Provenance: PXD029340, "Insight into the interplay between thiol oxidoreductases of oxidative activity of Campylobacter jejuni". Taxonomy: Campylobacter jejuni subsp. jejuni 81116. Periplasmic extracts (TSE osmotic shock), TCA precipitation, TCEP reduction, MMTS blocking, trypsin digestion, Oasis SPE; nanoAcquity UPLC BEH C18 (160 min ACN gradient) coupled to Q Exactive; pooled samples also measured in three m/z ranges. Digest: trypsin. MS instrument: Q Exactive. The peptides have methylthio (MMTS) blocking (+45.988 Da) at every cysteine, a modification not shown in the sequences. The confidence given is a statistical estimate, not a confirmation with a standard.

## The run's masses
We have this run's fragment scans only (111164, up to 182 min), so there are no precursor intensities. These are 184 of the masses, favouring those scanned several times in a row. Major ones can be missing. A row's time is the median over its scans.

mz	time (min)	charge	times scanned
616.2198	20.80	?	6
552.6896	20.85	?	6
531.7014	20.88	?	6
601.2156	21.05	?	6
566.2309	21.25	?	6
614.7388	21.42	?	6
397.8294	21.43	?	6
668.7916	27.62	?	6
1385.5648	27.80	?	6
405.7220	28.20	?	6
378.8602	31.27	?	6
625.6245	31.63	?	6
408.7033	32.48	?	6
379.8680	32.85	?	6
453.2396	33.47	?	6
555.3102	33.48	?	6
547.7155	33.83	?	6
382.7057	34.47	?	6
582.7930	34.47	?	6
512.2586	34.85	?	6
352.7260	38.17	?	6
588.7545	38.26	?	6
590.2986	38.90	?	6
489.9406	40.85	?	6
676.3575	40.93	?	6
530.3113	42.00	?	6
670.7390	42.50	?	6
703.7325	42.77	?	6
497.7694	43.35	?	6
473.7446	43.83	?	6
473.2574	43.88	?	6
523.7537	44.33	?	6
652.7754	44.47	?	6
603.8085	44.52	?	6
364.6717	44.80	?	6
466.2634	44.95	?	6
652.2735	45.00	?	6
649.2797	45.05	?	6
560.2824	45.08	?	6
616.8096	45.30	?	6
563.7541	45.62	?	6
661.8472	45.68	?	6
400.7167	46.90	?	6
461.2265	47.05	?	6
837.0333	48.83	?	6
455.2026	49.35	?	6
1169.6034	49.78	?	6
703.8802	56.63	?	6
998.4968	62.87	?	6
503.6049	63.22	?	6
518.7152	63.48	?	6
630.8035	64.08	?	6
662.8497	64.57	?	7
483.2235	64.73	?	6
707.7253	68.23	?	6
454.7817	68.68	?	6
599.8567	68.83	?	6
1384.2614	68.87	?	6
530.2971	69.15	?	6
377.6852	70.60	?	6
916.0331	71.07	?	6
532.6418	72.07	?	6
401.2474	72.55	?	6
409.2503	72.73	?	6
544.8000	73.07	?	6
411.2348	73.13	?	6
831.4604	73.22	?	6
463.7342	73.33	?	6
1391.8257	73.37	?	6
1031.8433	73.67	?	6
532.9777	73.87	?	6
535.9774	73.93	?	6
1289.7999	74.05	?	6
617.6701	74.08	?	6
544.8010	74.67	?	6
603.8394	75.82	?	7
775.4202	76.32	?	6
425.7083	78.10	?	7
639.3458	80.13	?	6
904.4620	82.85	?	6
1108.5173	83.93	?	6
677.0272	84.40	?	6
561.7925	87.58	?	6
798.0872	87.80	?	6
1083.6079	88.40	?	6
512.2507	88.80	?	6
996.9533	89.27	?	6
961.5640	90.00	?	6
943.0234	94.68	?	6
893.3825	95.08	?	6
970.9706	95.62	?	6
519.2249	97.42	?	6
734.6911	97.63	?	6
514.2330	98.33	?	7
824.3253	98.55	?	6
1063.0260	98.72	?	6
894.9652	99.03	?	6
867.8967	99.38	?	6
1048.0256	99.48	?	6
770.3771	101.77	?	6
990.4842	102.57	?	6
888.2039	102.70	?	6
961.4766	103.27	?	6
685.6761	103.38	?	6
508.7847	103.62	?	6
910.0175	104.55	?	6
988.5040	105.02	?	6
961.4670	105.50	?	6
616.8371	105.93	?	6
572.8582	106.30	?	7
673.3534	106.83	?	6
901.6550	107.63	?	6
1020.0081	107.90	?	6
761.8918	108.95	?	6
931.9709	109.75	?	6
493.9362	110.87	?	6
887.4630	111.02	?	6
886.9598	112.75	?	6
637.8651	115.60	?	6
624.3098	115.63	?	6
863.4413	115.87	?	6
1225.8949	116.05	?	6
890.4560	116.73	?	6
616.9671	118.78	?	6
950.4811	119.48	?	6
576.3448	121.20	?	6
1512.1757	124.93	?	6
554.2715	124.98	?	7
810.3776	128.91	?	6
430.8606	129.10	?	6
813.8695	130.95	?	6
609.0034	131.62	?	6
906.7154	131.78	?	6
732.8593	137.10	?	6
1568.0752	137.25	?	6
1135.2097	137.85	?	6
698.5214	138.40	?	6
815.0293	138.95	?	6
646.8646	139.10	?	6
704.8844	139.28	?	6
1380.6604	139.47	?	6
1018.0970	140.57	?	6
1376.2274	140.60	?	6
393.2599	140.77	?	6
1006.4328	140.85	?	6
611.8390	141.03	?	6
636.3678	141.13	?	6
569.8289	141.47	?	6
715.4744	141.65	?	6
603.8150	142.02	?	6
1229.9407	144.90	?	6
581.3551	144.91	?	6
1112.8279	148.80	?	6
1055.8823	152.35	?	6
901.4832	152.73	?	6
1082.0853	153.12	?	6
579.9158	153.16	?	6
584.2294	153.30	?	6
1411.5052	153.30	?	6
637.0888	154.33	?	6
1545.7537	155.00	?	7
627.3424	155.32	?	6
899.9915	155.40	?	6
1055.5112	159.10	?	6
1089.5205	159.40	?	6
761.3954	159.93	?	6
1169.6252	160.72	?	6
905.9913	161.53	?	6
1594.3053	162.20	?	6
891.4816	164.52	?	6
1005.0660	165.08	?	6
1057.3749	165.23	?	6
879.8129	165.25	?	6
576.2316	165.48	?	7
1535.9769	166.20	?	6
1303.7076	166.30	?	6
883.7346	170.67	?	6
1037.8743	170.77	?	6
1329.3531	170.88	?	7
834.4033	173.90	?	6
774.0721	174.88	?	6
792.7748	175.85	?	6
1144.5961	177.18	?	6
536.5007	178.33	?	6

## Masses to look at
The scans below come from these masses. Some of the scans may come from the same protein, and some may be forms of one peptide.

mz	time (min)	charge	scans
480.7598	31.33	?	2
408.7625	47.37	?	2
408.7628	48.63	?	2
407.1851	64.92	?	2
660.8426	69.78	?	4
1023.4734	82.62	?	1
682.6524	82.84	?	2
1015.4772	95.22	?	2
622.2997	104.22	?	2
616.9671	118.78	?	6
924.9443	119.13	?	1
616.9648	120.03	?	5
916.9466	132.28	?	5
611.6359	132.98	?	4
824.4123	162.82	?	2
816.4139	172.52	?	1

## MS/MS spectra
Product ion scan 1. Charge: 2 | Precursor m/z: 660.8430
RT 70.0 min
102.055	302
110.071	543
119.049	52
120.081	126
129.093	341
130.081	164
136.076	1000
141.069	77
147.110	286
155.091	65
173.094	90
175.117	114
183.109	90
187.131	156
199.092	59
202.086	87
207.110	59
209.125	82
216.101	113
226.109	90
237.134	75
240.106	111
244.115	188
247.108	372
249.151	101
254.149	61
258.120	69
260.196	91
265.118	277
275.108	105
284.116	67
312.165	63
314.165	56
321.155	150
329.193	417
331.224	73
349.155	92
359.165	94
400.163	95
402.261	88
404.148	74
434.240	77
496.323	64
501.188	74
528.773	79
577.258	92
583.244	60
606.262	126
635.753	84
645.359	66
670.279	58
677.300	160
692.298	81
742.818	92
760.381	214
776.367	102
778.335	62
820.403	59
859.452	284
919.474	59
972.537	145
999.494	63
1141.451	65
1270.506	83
Call: GGAYLVDQDAALK - confident
Annotated peaks:
147.110: y1
260.196: y2
645.359: y6
760.381: y7
859.452: y8
972.537: y9
349.155: b4
321.155: a4
136.076: immonium Y

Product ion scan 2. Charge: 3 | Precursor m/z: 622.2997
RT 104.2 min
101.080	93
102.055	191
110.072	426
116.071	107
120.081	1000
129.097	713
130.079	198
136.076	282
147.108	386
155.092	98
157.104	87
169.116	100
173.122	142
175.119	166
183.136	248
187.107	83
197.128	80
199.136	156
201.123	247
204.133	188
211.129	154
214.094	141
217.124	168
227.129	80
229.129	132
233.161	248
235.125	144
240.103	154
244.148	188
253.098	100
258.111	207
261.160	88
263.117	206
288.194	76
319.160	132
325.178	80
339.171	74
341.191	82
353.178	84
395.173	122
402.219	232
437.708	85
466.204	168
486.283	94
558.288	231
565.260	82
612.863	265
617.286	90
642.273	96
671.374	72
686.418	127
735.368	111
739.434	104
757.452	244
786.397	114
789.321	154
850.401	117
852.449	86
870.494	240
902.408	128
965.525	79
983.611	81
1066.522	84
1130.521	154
Call: FLM[+15.9949]DHELLDIGVM[+15.9949]DGK - confident
Annotated peaks:
204.133: y2
319.160: y3
466.204: y4
565.260: y5
735.368: y7
850.401: y8
261.160: b2
789.321: b6
395.173: b6(2+)
902.408: b7
1130.521: b9
187.107: y2-NH3
558.288: y6-CH4SO
671.374: y7-CH4SO
786.397: y8-CH4SO
642.273: b5-H2O
1066.522: b9-CH4SO
233.161: a2
102.055: immonium E
110.072: immonium H
120.081: immonium F

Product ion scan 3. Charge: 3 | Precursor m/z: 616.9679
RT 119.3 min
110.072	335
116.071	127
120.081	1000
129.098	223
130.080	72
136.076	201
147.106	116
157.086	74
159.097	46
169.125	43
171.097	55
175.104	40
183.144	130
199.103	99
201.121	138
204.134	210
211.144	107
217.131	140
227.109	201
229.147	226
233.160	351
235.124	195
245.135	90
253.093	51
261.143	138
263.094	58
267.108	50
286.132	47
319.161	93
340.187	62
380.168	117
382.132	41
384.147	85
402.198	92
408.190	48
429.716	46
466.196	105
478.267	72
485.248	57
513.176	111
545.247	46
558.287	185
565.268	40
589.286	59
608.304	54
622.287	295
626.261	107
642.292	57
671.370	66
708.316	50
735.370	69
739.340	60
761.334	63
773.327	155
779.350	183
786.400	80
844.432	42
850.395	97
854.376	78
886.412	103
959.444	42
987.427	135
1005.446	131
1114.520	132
Against scan 2, this peptide measures about 16.00 Da lighter. Shared peaks include that scan's y2, y3, y4, y5, y7 and y8. Moved by the same mass: scan 2's b6 to 773.327, b7 to 886.412, b9 to 1114.520.
Call: FLMDHELLDIGVM[+15.9949]DGK - confident
Annotated peaks:
204.134: y2
319.161: y3
466.196: y4
565.268: y5
622.287: y6
735.370: y7
850.395: y8
773.327: b6
886.412: b7
1114.520: b9
402.198: y4-CH4SO
558.287: y6-CH4SO
671.370: y7-CH4SO
786.400: y8-CH4SO
513.176: MDHE internal
110.072: immonium H
120.081: immonium F

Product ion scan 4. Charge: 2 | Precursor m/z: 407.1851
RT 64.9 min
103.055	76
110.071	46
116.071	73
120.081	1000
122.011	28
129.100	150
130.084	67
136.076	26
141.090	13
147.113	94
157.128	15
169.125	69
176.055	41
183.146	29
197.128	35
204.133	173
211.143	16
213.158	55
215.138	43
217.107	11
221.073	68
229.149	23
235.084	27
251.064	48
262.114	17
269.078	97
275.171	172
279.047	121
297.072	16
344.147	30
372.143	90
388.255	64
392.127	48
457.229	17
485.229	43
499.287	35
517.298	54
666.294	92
Call: FCELAGK - confident
Annotated peaks:
147.113: y1
204.133: y2
275.171: y3
388.255: y4
517.298: y5
666.294: y6
297.072: b2
130.084: y1-NH3
499.287: y5-H2O
269.078: a2
279.047: CE internal
392.127: CEL internal
120.081: immonium F

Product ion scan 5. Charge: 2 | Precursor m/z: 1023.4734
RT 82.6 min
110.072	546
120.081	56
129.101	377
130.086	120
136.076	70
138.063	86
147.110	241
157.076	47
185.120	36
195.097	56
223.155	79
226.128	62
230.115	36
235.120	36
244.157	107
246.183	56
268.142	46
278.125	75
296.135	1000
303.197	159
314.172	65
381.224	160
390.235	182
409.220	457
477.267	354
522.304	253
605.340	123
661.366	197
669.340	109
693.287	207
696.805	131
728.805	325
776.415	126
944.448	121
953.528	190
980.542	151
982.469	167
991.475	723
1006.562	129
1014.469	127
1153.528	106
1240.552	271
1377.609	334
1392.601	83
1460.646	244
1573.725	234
Call: TGHILM[+15.9949]HSCLDDAISSGVK - confident
Annotated peaks:
246.183: y2
390.235: y4
477.267: y5
776.415: y8
1153.528: y11
1240.552: y12
1377.609: y13
944.448: y17(2+)
296.135: b3
409.220: b4
522.304: b5
669.340: b6
693.287: b12(2+)
728.805: b13(2+)
129.101: y1-H2O
130.086: y1-NH3
1460.646: y14-CH4SO
278.125: b3-H2O
605.340: b6-CH4SO
1392.601: b13-CH4SO
268.142: a3
381.224: a4
991.475: prec-CH4SO(2+)
1014.469: prec-H2O(2+)
110.072: immonium H

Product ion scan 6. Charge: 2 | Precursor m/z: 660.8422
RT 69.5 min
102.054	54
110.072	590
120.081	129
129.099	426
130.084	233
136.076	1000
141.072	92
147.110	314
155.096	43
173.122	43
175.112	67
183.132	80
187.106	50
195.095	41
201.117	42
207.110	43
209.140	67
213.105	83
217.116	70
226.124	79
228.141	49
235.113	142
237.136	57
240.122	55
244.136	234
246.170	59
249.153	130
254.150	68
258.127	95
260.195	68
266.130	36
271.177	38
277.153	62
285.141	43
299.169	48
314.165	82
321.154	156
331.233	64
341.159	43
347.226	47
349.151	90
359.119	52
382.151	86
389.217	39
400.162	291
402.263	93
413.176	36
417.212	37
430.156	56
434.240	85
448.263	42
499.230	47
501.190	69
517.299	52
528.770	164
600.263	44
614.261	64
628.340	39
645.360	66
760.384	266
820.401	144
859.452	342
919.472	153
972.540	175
The same precursor as scan 1. The peaks in common include that scan's b4, y2, y6, y7, y8 and y9.
Call: GGAYLVDQDAALK - confident
Annotated peaks:
260.195: y2
331.233: y3
517.299: y5
645.360: y6
760.384: y7
859.452: y8
972.540: y9
349.151: b4
130.084: y1-NH3
628.340: y6-NH3
321.154: a4
359.119: DQD internal
430.156: DQDA internal
136.076: immonium Y
Likely co-fragmented peptide: DFHVDEQTTVK (2+), giving y3 347.226, b3 400.162, b4 499.230, b5 614.261, y7 820.401, y8 919.472

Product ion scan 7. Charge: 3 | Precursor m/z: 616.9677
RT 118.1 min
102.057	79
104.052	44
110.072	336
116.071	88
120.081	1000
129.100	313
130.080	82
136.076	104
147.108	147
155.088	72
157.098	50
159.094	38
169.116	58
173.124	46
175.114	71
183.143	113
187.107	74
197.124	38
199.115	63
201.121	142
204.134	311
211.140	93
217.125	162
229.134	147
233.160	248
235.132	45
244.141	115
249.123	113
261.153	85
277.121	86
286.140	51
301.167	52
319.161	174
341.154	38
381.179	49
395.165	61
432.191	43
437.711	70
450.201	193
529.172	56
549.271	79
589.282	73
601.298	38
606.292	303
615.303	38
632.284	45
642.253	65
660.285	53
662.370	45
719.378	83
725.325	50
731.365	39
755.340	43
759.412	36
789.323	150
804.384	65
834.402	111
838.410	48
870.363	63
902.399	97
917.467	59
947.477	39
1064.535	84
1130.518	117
Compared with scan 2, this peptide measures about 16.00 Da lighter. The peaks in common include that scan's b6, b6(2+), b7, b9, y2 and y3. Moved by the same mass: that scan's y4 to 450.201, y5 to 549.271, y7 to 719.378, y8 to 834.402.
Call: FLM[+15.9949]DHELLDIGVMDGK - confident
Annotated peaks:
204.134: y2
319.161: y3
450.201: y4
549.271: y5
606.292: y6
719.378: y7
834.402: y8
947.477: y9
660.285: b5
789.323: b6
395.165: b6(2+)
902.399: b7
1130.518: b9
187.107: y2-NH3
432.191: y4-H2O
725.325: b6-CH4SO
838.410: b7-CH4SO
632.284: a5
157.098: GV internal
286.140: DIG internal
529.172: M[+15.9949]DHE internal
104.052: immonium M
110.072: immonium H
120.081: immonium F

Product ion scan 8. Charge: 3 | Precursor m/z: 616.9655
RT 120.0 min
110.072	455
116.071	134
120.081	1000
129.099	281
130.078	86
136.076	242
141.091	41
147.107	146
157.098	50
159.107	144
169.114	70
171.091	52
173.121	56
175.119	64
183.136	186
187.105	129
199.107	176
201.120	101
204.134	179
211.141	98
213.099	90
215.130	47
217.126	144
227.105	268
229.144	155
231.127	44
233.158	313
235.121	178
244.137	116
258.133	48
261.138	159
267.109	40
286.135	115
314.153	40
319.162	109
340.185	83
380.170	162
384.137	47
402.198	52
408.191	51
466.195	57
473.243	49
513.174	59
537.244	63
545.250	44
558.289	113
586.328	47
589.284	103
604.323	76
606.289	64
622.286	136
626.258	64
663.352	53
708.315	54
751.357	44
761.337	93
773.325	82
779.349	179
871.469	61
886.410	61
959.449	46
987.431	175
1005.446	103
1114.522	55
Same precursor as scan 3. Shared peaks include scan 3's b6, b7, b9, y2, y3, y4 and y6.
Call: FLMDHELLDIGVM[+15.9949]DGK - probable
Annotated peaks:
204.134: y2
319.162: y3
466.195: y4
622.286: y6
773.325: b6
886.410: b7
1114.522: b9
187.105: y2-NH3
402.198: y4-CH4SO
558.289: y6-CH4SO
473.243: y9-H2O(2+)
513.174: MDHE internal
110.072: immonium H
120.081: immonium F

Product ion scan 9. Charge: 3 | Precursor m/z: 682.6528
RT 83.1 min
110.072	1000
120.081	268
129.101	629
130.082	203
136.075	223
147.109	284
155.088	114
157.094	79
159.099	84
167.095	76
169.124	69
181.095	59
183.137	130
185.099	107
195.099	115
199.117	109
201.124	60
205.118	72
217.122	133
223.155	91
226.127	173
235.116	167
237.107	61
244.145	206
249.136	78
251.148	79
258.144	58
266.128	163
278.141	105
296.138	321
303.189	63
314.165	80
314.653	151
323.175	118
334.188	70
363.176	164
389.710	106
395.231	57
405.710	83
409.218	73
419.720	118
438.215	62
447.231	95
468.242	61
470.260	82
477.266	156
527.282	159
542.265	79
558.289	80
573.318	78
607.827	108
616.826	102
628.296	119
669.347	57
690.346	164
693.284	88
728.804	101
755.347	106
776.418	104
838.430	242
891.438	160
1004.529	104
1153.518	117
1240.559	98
The same neutral mass as scan 5, at another charge and at about the same time. Recurring here: that scan's b4, b6, b12(2+), b13(2+), y5, y8, y11 and y12.
Call: TGHILM[+15.9949]HSCLDDAISSGVK - confident
Annotated peaks:
477.266: y5
776.418: y8
891.438: y9
1004.529: y10
1153.518: y11
1240.559: y12
296.138: b3
409.218: b4
669.347: b6
693.284: b12(2+)
728.804: b13(2+)
129.101: y1-H2O
573.318: y6-NH3
438.215: b8-H2O(2+)
110.072: immonium H

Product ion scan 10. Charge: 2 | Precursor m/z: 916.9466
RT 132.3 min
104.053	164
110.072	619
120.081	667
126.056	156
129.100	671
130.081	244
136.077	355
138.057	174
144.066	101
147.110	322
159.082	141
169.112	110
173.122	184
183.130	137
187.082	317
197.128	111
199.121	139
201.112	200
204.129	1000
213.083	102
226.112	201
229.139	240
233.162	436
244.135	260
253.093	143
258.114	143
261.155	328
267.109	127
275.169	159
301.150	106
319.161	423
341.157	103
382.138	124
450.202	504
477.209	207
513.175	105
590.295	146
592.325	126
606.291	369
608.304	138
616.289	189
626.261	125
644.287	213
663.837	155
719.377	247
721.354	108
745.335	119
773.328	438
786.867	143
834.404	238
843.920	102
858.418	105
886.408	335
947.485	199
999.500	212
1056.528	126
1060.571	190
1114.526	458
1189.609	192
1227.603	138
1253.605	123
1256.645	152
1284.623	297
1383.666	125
Relative to scan 8, this peptide measures about 16.00 Da lighter. The peaks in common include that scan's b6, b7, b9 and y3. Moved by the same mass: scan 8's y4 to 450.202, y6 to 606.291.
Call: FLMDHELLDIGVMDGK - confident
Annotated peaks:
319.161: y3
450.202: y4
606.291: y6
719.377: y7
834.404: y8
947.485: y9
1060.571: y10
1189.609: y11
663.837: y12(2+)
721.354: y13(2+)
786.867: y14(2+)
261.155: b2
644.287: b5
773.328: b6
886.408: b7
999.500: b8
1114.526: b9
1227.603: b10
1284.623: b11
301.150: y3-H2O
233.162: a2
616.289: a5
745.335: a6
858.418: a7
253.093: DH internal
267.109: HE internal
382.138: DHE internal
513.175: MDHE internal
104.053: immonium M
110.072: immonium H
120.081: immonium F

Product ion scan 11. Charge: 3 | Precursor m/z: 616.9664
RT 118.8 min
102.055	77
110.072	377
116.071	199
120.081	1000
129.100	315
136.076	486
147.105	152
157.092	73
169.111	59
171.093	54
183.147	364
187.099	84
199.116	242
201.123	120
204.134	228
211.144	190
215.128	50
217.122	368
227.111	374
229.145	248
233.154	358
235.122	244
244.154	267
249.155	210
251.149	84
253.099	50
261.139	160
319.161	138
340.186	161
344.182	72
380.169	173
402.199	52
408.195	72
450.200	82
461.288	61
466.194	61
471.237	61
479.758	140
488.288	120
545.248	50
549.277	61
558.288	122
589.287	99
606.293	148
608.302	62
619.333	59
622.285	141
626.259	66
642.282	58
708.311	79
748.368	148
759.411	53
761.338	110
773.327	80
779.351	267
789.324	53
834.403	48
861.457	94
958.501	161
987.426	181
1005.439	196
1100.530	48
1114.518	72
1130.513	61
The same precursor as scan 7. Shared peaks include scan 7's b6, b9, y2, y3, y4, y6 and y8.
Call: FLM[+15.9949]DHELLDIGVMDGK - confident
Annotated peaks:
204.134: y2
319.161: y3
450.200: y4
606.293: y6
834.403: y8
408.195: b3
789.324: b6
1130.513: b9
102.055: immonium E
110.072: immonium H
120.081: immonium F

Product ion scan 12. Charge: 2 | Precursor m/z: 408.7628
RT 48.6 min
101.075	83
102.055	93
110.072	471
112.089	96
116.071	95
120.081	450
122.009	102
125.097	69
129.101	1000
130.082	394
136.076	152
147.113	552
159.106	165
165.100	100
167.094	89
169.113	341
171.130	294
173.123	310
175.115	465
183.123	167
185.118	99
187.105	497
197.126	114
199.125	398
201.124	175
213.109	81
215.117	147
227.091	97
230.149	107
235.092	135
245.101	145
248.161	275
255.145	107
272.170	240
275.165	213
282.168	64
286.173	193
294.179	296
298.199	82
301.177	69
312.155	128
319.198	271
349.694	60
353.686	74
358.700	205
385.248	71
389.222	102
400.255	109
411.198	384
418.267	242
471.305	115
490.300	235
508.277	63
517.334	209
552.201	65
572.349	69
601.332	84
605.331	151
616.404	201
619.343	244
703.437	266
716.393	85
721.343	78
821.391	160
Call: LSVVVATK - confident
Annotated peaks:
147.113: y1
248.161: y2
319.198: y3
418.267: y4
517.334: y5
616.404: y6
703.437: y7
201.124: b2
129.101: y1-H2O
230.149: y2-H2O
400.255: y4-H2O

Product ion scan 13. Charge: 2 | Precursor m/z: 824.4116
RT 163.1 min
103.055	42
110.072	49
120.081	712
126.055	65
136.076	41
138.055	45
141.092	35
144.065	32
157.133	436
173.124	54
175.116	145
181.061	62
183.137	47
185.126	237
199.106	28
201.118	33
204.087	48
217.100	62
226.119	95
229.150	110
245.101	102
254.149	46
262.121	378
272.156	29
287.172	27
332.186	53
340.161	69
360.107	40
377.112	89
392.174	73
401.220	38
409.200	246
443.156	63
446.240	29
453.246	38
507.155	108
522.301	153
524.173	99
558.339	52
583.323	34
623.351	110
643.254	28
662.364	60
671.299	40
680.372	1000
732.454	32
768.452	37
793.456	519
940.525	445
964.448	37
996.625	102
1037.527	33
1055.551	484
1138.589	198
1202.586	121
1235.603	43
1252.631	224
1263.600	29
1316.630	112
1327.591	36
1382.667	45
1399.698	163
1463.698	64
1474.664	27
Call: AIFNM[+15.9949]DFIGTLFSR - confident
Annotated peaks:
175.116: y1
522.301: y4
623.351: y5
680.372: y6
793.456: y7
940.525: y8
1055.551: y9
1202.586: y10
1316.630: y11
1463.698: y12
185.126: b2
446.240: b4
662.364: y6-H2O
1138.589: y10-CH4SO
1252.631: y11-CH4SO
1399.698: y12-CH4SO
157.133: a2
377.112: NM[+15.9949]D internal
120.081: immonium F

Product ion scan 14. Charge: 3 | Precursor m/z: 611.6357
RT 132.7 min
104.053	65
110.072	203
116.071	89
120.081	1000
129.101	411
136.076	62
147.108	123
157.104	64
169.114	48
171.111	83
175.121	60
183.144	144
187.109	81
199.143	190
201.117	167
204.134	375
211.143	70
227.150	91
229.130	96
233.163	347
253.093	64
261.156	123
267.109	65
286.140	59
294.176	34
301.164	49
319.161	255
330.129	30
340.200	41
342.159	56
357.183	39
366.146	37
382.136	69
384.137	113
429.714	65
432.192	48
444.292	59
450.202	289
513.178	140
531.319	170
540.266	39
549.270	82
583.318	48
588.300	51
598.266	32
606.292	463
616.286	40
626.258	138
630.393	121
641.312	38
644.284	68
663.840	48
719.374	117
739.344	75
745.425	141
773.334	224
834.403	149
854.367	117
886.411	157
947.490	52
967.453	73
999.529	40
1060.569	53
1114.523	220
Same neutral mass as scan 10, in a different charge state and at about the same time. Shared peaks include that scan's y3, y4, y6, y7, y8, y9, y10 and y12(2+).
Call: FLMDHELLDIGVMDGK - confident
Annotated peaks:
204.134: y2
319.161: y3
450.202: y4
549.270: y5
606.292: y6
719.374: y7
834.403: y8
947.490: y9
1060.569: y10
663.840: y12(2+)
644.284: b5
773.334: b6
886.411: b7
1114.523: b9
129.101: y1-H2O
187.109: y2-NH3
432.192: y4-H2O
233.163: a2
616.286: a5
253.093: DH internal
267.109: HE internal
286.140: DIG internal
382.136: DHE internal
513.178: MDHE internal
104.053: immonium M
110.072: immonium H
120.081: immonium F

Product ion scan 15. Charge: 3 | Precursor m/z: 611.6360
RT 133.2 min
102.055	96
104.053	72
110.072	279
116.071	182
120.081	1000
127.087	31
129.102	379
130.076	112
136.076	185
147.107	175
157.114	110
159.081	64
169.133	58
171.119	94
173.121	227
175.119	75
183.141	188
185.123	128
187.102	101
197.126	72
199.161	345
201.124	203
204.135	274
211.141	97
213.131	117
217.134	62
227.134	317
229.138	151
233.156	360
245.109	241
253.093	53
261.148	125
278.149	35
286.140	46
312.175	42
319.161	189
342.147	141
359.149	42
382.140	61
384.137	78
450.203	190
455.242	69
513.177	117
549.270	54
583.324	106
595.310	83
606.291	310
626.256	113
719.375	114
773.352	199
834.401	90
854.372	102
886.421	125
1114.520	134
The same precursor as scan 14. Recurring here: scan 14's b9, y2, y3, y4, y5, y6, y7 and y8.
Call: FLMDHELLDIGVMDGK - confident
Annotated peaks:
204.135: y2
319.161: y3
450.203: y4
549.270: y5
606.291: y6
719.375: y7
834.401: y8
595.310: y11(2+)
886.421: b7
1114.520: b9
129.102: y1-H2O
286.140: DIG internal
384.137: MDH internal
513.177: MDHE internal
102.055: immonium E
104.053: immonium M
110.072: immonium H
120.081: immonium F

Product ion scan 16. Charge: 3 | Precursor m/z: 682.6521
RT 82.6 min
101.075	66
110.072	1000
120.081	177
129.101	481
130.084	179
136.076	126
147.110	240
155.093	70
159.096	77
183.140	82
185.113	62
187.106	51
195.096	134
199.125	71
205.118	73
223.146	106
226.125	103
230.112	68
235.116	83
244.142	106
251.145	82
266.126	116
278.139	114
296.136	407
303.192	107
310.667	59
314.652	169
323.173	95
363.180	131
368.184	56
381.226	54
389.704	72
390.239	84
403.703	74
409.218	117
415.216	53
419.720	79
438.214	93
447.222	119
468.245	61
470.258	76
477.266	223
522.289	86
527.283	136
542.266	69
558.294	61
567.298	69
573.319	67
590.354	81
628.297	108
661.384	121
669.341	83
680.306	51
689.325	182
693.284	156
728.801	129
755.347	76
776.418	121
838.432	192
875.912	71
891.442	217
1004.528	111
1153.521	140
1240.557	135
Same precursor as scan 9. Recurring here: that scan's b12(2+), b13(2+), y5, y8, y9, y10, y11 and y12.
Call: TGHILM[+15.9949]HSCLDDAISSGVK - confident
Annotated peaks:
147.110: y1
390.239: y4
477.266: y5
590.354: y6
661.384: y7
776.418: y8
891.442: y9
1004.528: y10
1153.521: y11
1240.557: y12
875.912: y16(2+)
296.136: b3
409.218: b4
669.341: b6
403.703: b7(2+)
447.222: b8(2+)
693.284: b12(2+)
728.801: b13(2+)
129.101: y1-H2O
130.084: y1-NH3
187.106: y4-NH3(2+)
573.319: y6-NH3
680.306: y13-H2O(2+)
438.214: b8-H2O(2+)
381.226: a4
110.072: immonium H

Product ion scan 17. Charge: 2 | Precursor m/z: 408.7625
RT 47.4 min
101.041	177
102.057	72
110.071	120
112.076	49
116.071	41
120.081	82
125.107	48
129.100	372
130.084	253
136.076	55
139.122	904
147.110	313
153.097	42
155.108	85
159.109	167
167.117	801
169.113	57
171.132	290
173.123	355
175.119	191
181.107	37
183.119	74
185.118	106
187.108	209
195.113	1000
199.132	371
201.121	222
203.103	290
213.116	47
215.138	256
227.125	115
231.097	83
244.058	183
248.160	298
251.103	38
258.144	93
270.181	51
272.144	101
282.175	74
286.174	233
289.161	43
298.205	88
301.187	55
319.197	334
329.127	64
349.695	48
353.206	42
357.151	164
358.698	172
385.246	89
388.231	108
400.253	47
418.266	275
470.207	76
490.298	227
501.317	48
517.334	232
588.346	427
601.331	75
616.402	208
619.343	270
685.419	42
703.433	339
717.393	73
The same precursor as scan 12. The peaks in common include that scan's b2, y1, y2, y3, y4, y5, y6 and y7.
Call: LSVVVATK - confident
Annotated peaks:
147.110: y1
248.160: y2
319.197: y3
418.266: y4
517.334: y5
616.402: y6
703.433: y7
201.121: b2
129.100: y1-H2O
130.084: y1-NH3
301.187: y3-H2O
685.419: y7-H2O
400.253: prec-NH3(2+)
270.181: VVA internal
286.174: SVV internal
385.246: SVVV internal

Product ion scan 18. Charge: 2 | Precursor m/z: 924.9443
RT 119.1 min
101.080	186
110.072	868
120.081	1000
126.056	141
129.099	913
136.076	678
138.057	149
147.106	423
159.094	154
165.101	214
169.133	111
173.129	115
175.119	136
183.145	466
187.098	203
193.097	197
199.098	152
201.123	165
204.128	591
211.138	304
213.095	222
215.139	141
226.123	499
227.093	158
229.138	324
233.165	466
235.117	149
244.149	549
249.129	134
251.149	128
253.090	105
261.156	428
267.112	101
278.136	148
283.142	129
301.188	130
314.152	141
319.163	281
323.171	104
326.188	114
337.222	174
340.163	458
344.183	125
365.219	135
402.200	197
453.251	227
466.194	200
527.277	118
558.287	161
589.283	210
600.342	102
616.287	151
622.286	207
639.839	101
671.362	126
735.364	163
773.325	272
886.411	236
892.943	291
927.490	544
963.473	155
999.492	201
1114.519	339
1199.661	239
The same neutral mass as scan 8, at another charge. The peaks in common include that scan's b6, b7, b9, y3, y4 and y6.
Call: FLMDHELLDIGVM[+15.9949]DGK - confident
Annotated peaks:
319.163: y3
466.194: y4
622.286: y6
735.364: y7
963.473: y9
261.156: b2
773.325: b6
886.411: b7
999.492: b8
1114.519: b9
558.287: y6-CH4SO
233.165: a2
892.943: prec-CH4SO(2+)
110.072: immonium H
120.081: immonium F

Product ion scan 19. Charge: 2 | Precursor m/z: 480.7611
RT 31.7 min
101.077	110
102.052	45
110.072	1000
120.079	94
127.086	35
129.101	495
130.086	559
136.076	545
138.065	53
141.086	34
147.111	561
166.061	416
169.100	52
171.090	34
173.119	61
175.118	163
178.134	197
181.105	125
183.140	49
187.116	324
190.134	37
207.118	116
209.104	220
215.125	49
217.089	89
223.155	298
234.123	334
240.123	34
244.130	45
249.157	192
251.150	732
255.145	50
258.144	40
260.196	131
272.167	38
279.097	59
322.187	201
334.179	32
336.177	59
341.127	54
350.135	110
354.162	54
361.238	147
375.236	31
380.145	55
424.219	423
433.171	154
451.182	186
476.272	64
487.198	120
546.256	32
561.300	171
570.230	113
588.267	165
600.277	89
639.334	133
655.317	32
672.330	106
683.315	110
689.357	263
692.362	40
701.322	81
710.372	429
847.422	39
Call: LHAYDTIK - confident
Annotated peaks:
147.111: y1
260.196: y2
361.238: y3
476.272: y4
639.334: y5
710.372: y6
847.422: y7
424.219: y7(2+)
251.150: b2
322.187: b3
600.277: b5
701.322: b6
129.101: y1-H2O
130.086: y1-NH3
692.362: y6-H2O
234.123: b4-H2O(2+)
683.315: b6-H2O
223.155: a2
209.104: HA internal
279.097: YD internal
350.135: AYD internal
380.145: YDT internal
451.182: AYDT internal
110.072: immonium H
136.076: immonium Y

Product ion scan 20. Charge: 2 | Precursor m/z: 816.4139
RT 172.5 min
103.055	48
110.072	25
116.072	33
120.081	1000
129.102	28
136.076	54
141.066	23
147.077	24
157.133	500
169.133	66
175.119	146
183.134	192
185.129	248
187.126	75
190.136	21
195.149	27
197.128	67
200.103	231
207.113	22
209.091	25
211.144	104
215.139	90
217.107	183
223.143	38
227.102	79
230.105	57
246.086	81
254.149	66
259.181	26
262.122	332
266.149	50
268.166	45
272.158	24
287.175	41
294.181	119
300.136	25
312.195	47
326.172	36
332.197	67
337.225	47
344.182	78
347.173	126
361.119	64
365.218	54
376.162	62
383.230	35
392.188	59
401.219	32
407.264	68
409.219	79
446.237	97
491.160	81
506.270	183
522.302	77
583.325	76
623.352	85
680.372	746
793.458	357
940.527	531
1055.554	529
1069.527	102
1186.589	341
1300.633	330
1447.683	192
Compared with scan 13, the neutral mass is about 16.00 Da lighter. Recurring here: that scan's b4, y1, y4, y5, y6, y7, y8 and y9. Moved by the same mass: that scan's y10 to 1186.589, y11 to 1300.633.
Call: AIFNMDFIGTLFSR - confident
Annotated peaks:
175.119: y1
409.219: y3
522.302: y4
623.352: y5
680.372: y6
793.458: y7
940.527: y8
1055.554: y9
1186.589: y10
1300.633: y11
185.129: b2
332.197: b3
446.237: b4
392.188: y3-NH3
157.133: a2
197.128: TL-H2O internal
215.139: TL internal
254.149: IGT-H2O internal
272.158: IGT internal
361.119: NMD internal
120.081: immonium F

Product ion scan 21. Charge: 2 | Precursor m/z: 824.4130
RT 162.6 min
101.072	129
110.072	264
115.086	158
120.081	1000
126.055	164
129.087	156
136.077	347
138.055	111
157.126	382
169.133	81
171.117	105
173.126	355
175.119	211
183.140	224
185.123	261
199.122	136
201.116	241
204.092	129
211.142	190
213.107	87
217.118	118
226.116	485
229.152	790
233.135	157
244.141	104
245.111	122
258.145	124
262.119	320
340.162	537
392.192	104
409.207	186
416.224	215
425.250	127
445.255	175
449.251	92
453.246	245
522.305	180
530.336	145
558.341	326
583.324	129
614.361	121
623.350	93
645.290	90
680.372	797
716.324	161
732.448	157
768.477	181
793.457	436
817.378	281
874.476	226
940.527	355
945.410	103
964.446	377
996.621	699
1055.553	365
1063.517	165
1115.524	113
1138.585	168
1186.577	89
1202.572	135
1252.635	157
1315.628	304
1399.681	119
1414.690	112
Same precursor as scan 13. The peaks in common include that scan's y1, y4, y5, y6, y7, y8 and y9.
Call: AIFNM[+15.9949]DFIGTLFSR - confident
Annotated peaks:
175.119: y1
522.305: y4
623.350: y5
680.372: y6
793.457: y7
940.527: y8
1055.553: y9
244.141: y2-H2O
392.192: y3-NH3
1138.585: y10-CH4SO
1252.635: y11-CH4SO
120.081: immonium F

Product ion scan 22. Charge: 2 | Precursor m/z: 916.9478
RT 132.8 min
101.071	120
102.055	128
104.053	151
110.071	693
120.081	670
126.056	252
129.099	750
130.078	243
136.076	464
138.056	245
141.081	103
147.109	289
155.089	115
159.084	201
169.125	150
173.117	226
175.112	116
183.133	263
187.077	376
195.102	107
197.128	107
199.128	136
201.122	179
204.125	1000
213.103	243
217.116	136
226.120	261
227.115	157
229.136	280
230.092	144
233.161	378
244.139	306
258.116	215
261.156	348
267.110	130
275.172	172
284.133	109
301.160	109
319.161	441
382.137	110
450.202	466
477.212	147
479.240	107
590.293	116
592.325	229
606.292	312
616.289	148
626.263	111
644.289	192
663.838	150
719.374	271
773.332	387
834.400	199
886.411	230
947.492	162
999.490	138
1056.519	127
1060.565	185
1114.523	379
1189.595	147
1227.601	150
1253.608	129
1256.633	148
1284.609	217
Same precursor as scan 10. Recurring here: that scan's y4, y6, y7, y8, y9, y10, y11 and y12(2+).
Call: FLMDHELLDIGVMDGK - confident
Annotated peaks:
319.161: y3
450.202: y4
606.292: y6
719.374: y7
834.400: y8
947.492: y9
1060.565: y10
1189.595: y11
663.838: y12(2+)
261.156: b2
644.289: b5
773.332: b6
886.411: b7
999.490: b8
1114.523: b9
1227.601: b10
1284.609: b11
626.263: b5-H2O
233.161: a2
616.289: a5
1256.633: a11
267.110: HE internal
382.137: DHE internal
102.055: immonium E
104.053: immonium M
110.071: immonium H
120.081: immonium F

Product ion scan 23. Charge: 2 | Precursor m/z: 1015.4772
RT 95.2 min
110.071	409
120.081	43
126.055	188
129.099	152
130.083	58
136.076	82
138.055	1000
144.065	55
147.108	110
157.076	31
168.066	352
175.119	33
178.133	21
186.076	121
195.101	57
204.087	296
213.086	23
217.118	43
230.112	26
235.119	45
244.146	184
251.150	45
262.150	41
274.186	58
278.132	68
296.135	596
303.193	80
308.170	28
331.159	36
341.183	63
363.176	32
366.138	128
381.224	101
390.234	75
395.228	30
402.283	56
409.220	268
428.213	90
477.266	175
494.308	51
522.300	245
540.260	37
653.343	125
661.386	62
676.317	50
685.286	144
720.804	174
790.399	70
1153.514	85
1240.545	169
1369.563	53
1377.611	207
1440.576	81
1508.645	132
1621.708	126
Compared with scan 5, this peptide measures about 15.99 Da lighter. The peaks in common include scan 5's b3, b4, b5, y4, y5, y11, y12 and y13. Moved by the same mass, divided by the ion's charge: that scan's b6 to 653.343, b12(2+) to 685.286, b13(2+) to 720.804.
Call: TGHILMHSCLDDAISSGVK - confident
Annotated peaks:
390.234: y4
477.266: y5
661.386: y7
1153.514: y11
1240.545: y12
1377.611: y13
1508.645: y14
1621.708: y15
296.135: b3
409.220: b4
522.300: b5
653.343: b6
790.399: b7
1369.563: b12
685.286: b12(2+)
720.804: b13(2+)
381.224: a4
494.308: a5
251.150: HI internal
308.170: GHI internal
331.159: SSGV internal
110.071: immonium H

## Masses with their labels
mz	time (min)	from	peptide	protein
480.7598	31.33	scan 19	LHAYDTIK	L-aspartate oxidase (A0A5T1SNQ8)
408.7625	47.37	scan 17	LSVVVATK	L-aspartate oxidase (A0A5T1SNQ8)
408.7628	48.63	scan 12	LSVVVATK	L-aspartate oxidase (A0A5T1SNQ8)
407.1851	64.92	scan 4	FCELAGK	L-aspartate oxidase (A0A5T1SNQ8)
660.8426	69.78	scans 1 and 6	GGAYLVDQDAALK	L-aspartate oxidase (A0A5T1SNQ8)
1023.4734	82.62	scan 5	TGHILM[+15.9949]HSCLDDAISSGVK	L-aspartate oxidase (A0A5T1SNQ8)
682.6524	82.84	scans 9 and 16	TGHILM[+15.9949]HSCLDDAISSGVK	L-aspartate oxidase (A0A5T1SNQ8)
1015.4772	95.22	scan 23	TGHILMHSCLDDAISSGVK	L-aspartate oxidase (A0A5T1SNQ8)
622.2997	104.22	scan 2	FLM[+15.9949]DHELLDIGVM[+15.9949]DGK	L-aspartate oxidase (A0A5T1SNQ8)
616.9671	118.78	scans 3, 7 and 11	FLMDHELLDIGVM[+15.9949]DGK	L-aspartate oxidase (A0A5T1SNQ8)
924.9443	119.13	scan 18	FLMDHELLDIGVM[+15.9949]DGK	L-aspartate oxidase (A0A5T1SNQ8)
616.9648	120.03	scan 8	FLMDHELLDIGVM[+15.9949]DGK	L-aspartate oxidase (A0A5T1SNQ8)
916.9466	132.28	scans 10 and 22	FLMDHELLDIGVMDGK	L-aspartate oxidase (A0A5T1SNQ8)
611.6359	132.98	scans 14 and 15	FLMDHELLDIGVMDGK	L-aspartate oxidase (A0A5T1SNQ8)
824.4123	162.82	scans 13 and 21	AIFNM[+15.9949]DFIGTLFSR	L-aspartate oxidase (A0A5T1SNQ8)
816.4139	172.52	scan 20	AIFNMDFIGTLFSR	L-aspartate oxidase (A0A5T1SNQ8)

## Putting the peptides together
- Scans 1, 2, 3, 4, 5, 6, 7, 8, 9, 10, 11, 12, 13, 14, 15, 16, 17, 18, 19, 20, 21, 22 and 23: 7 peptides of L-aspartate oxidase (CJS35_05295, A0A5T1SNQ8). These scans cover residues 70-77, 106-147 and 173-207 of its 611 residues.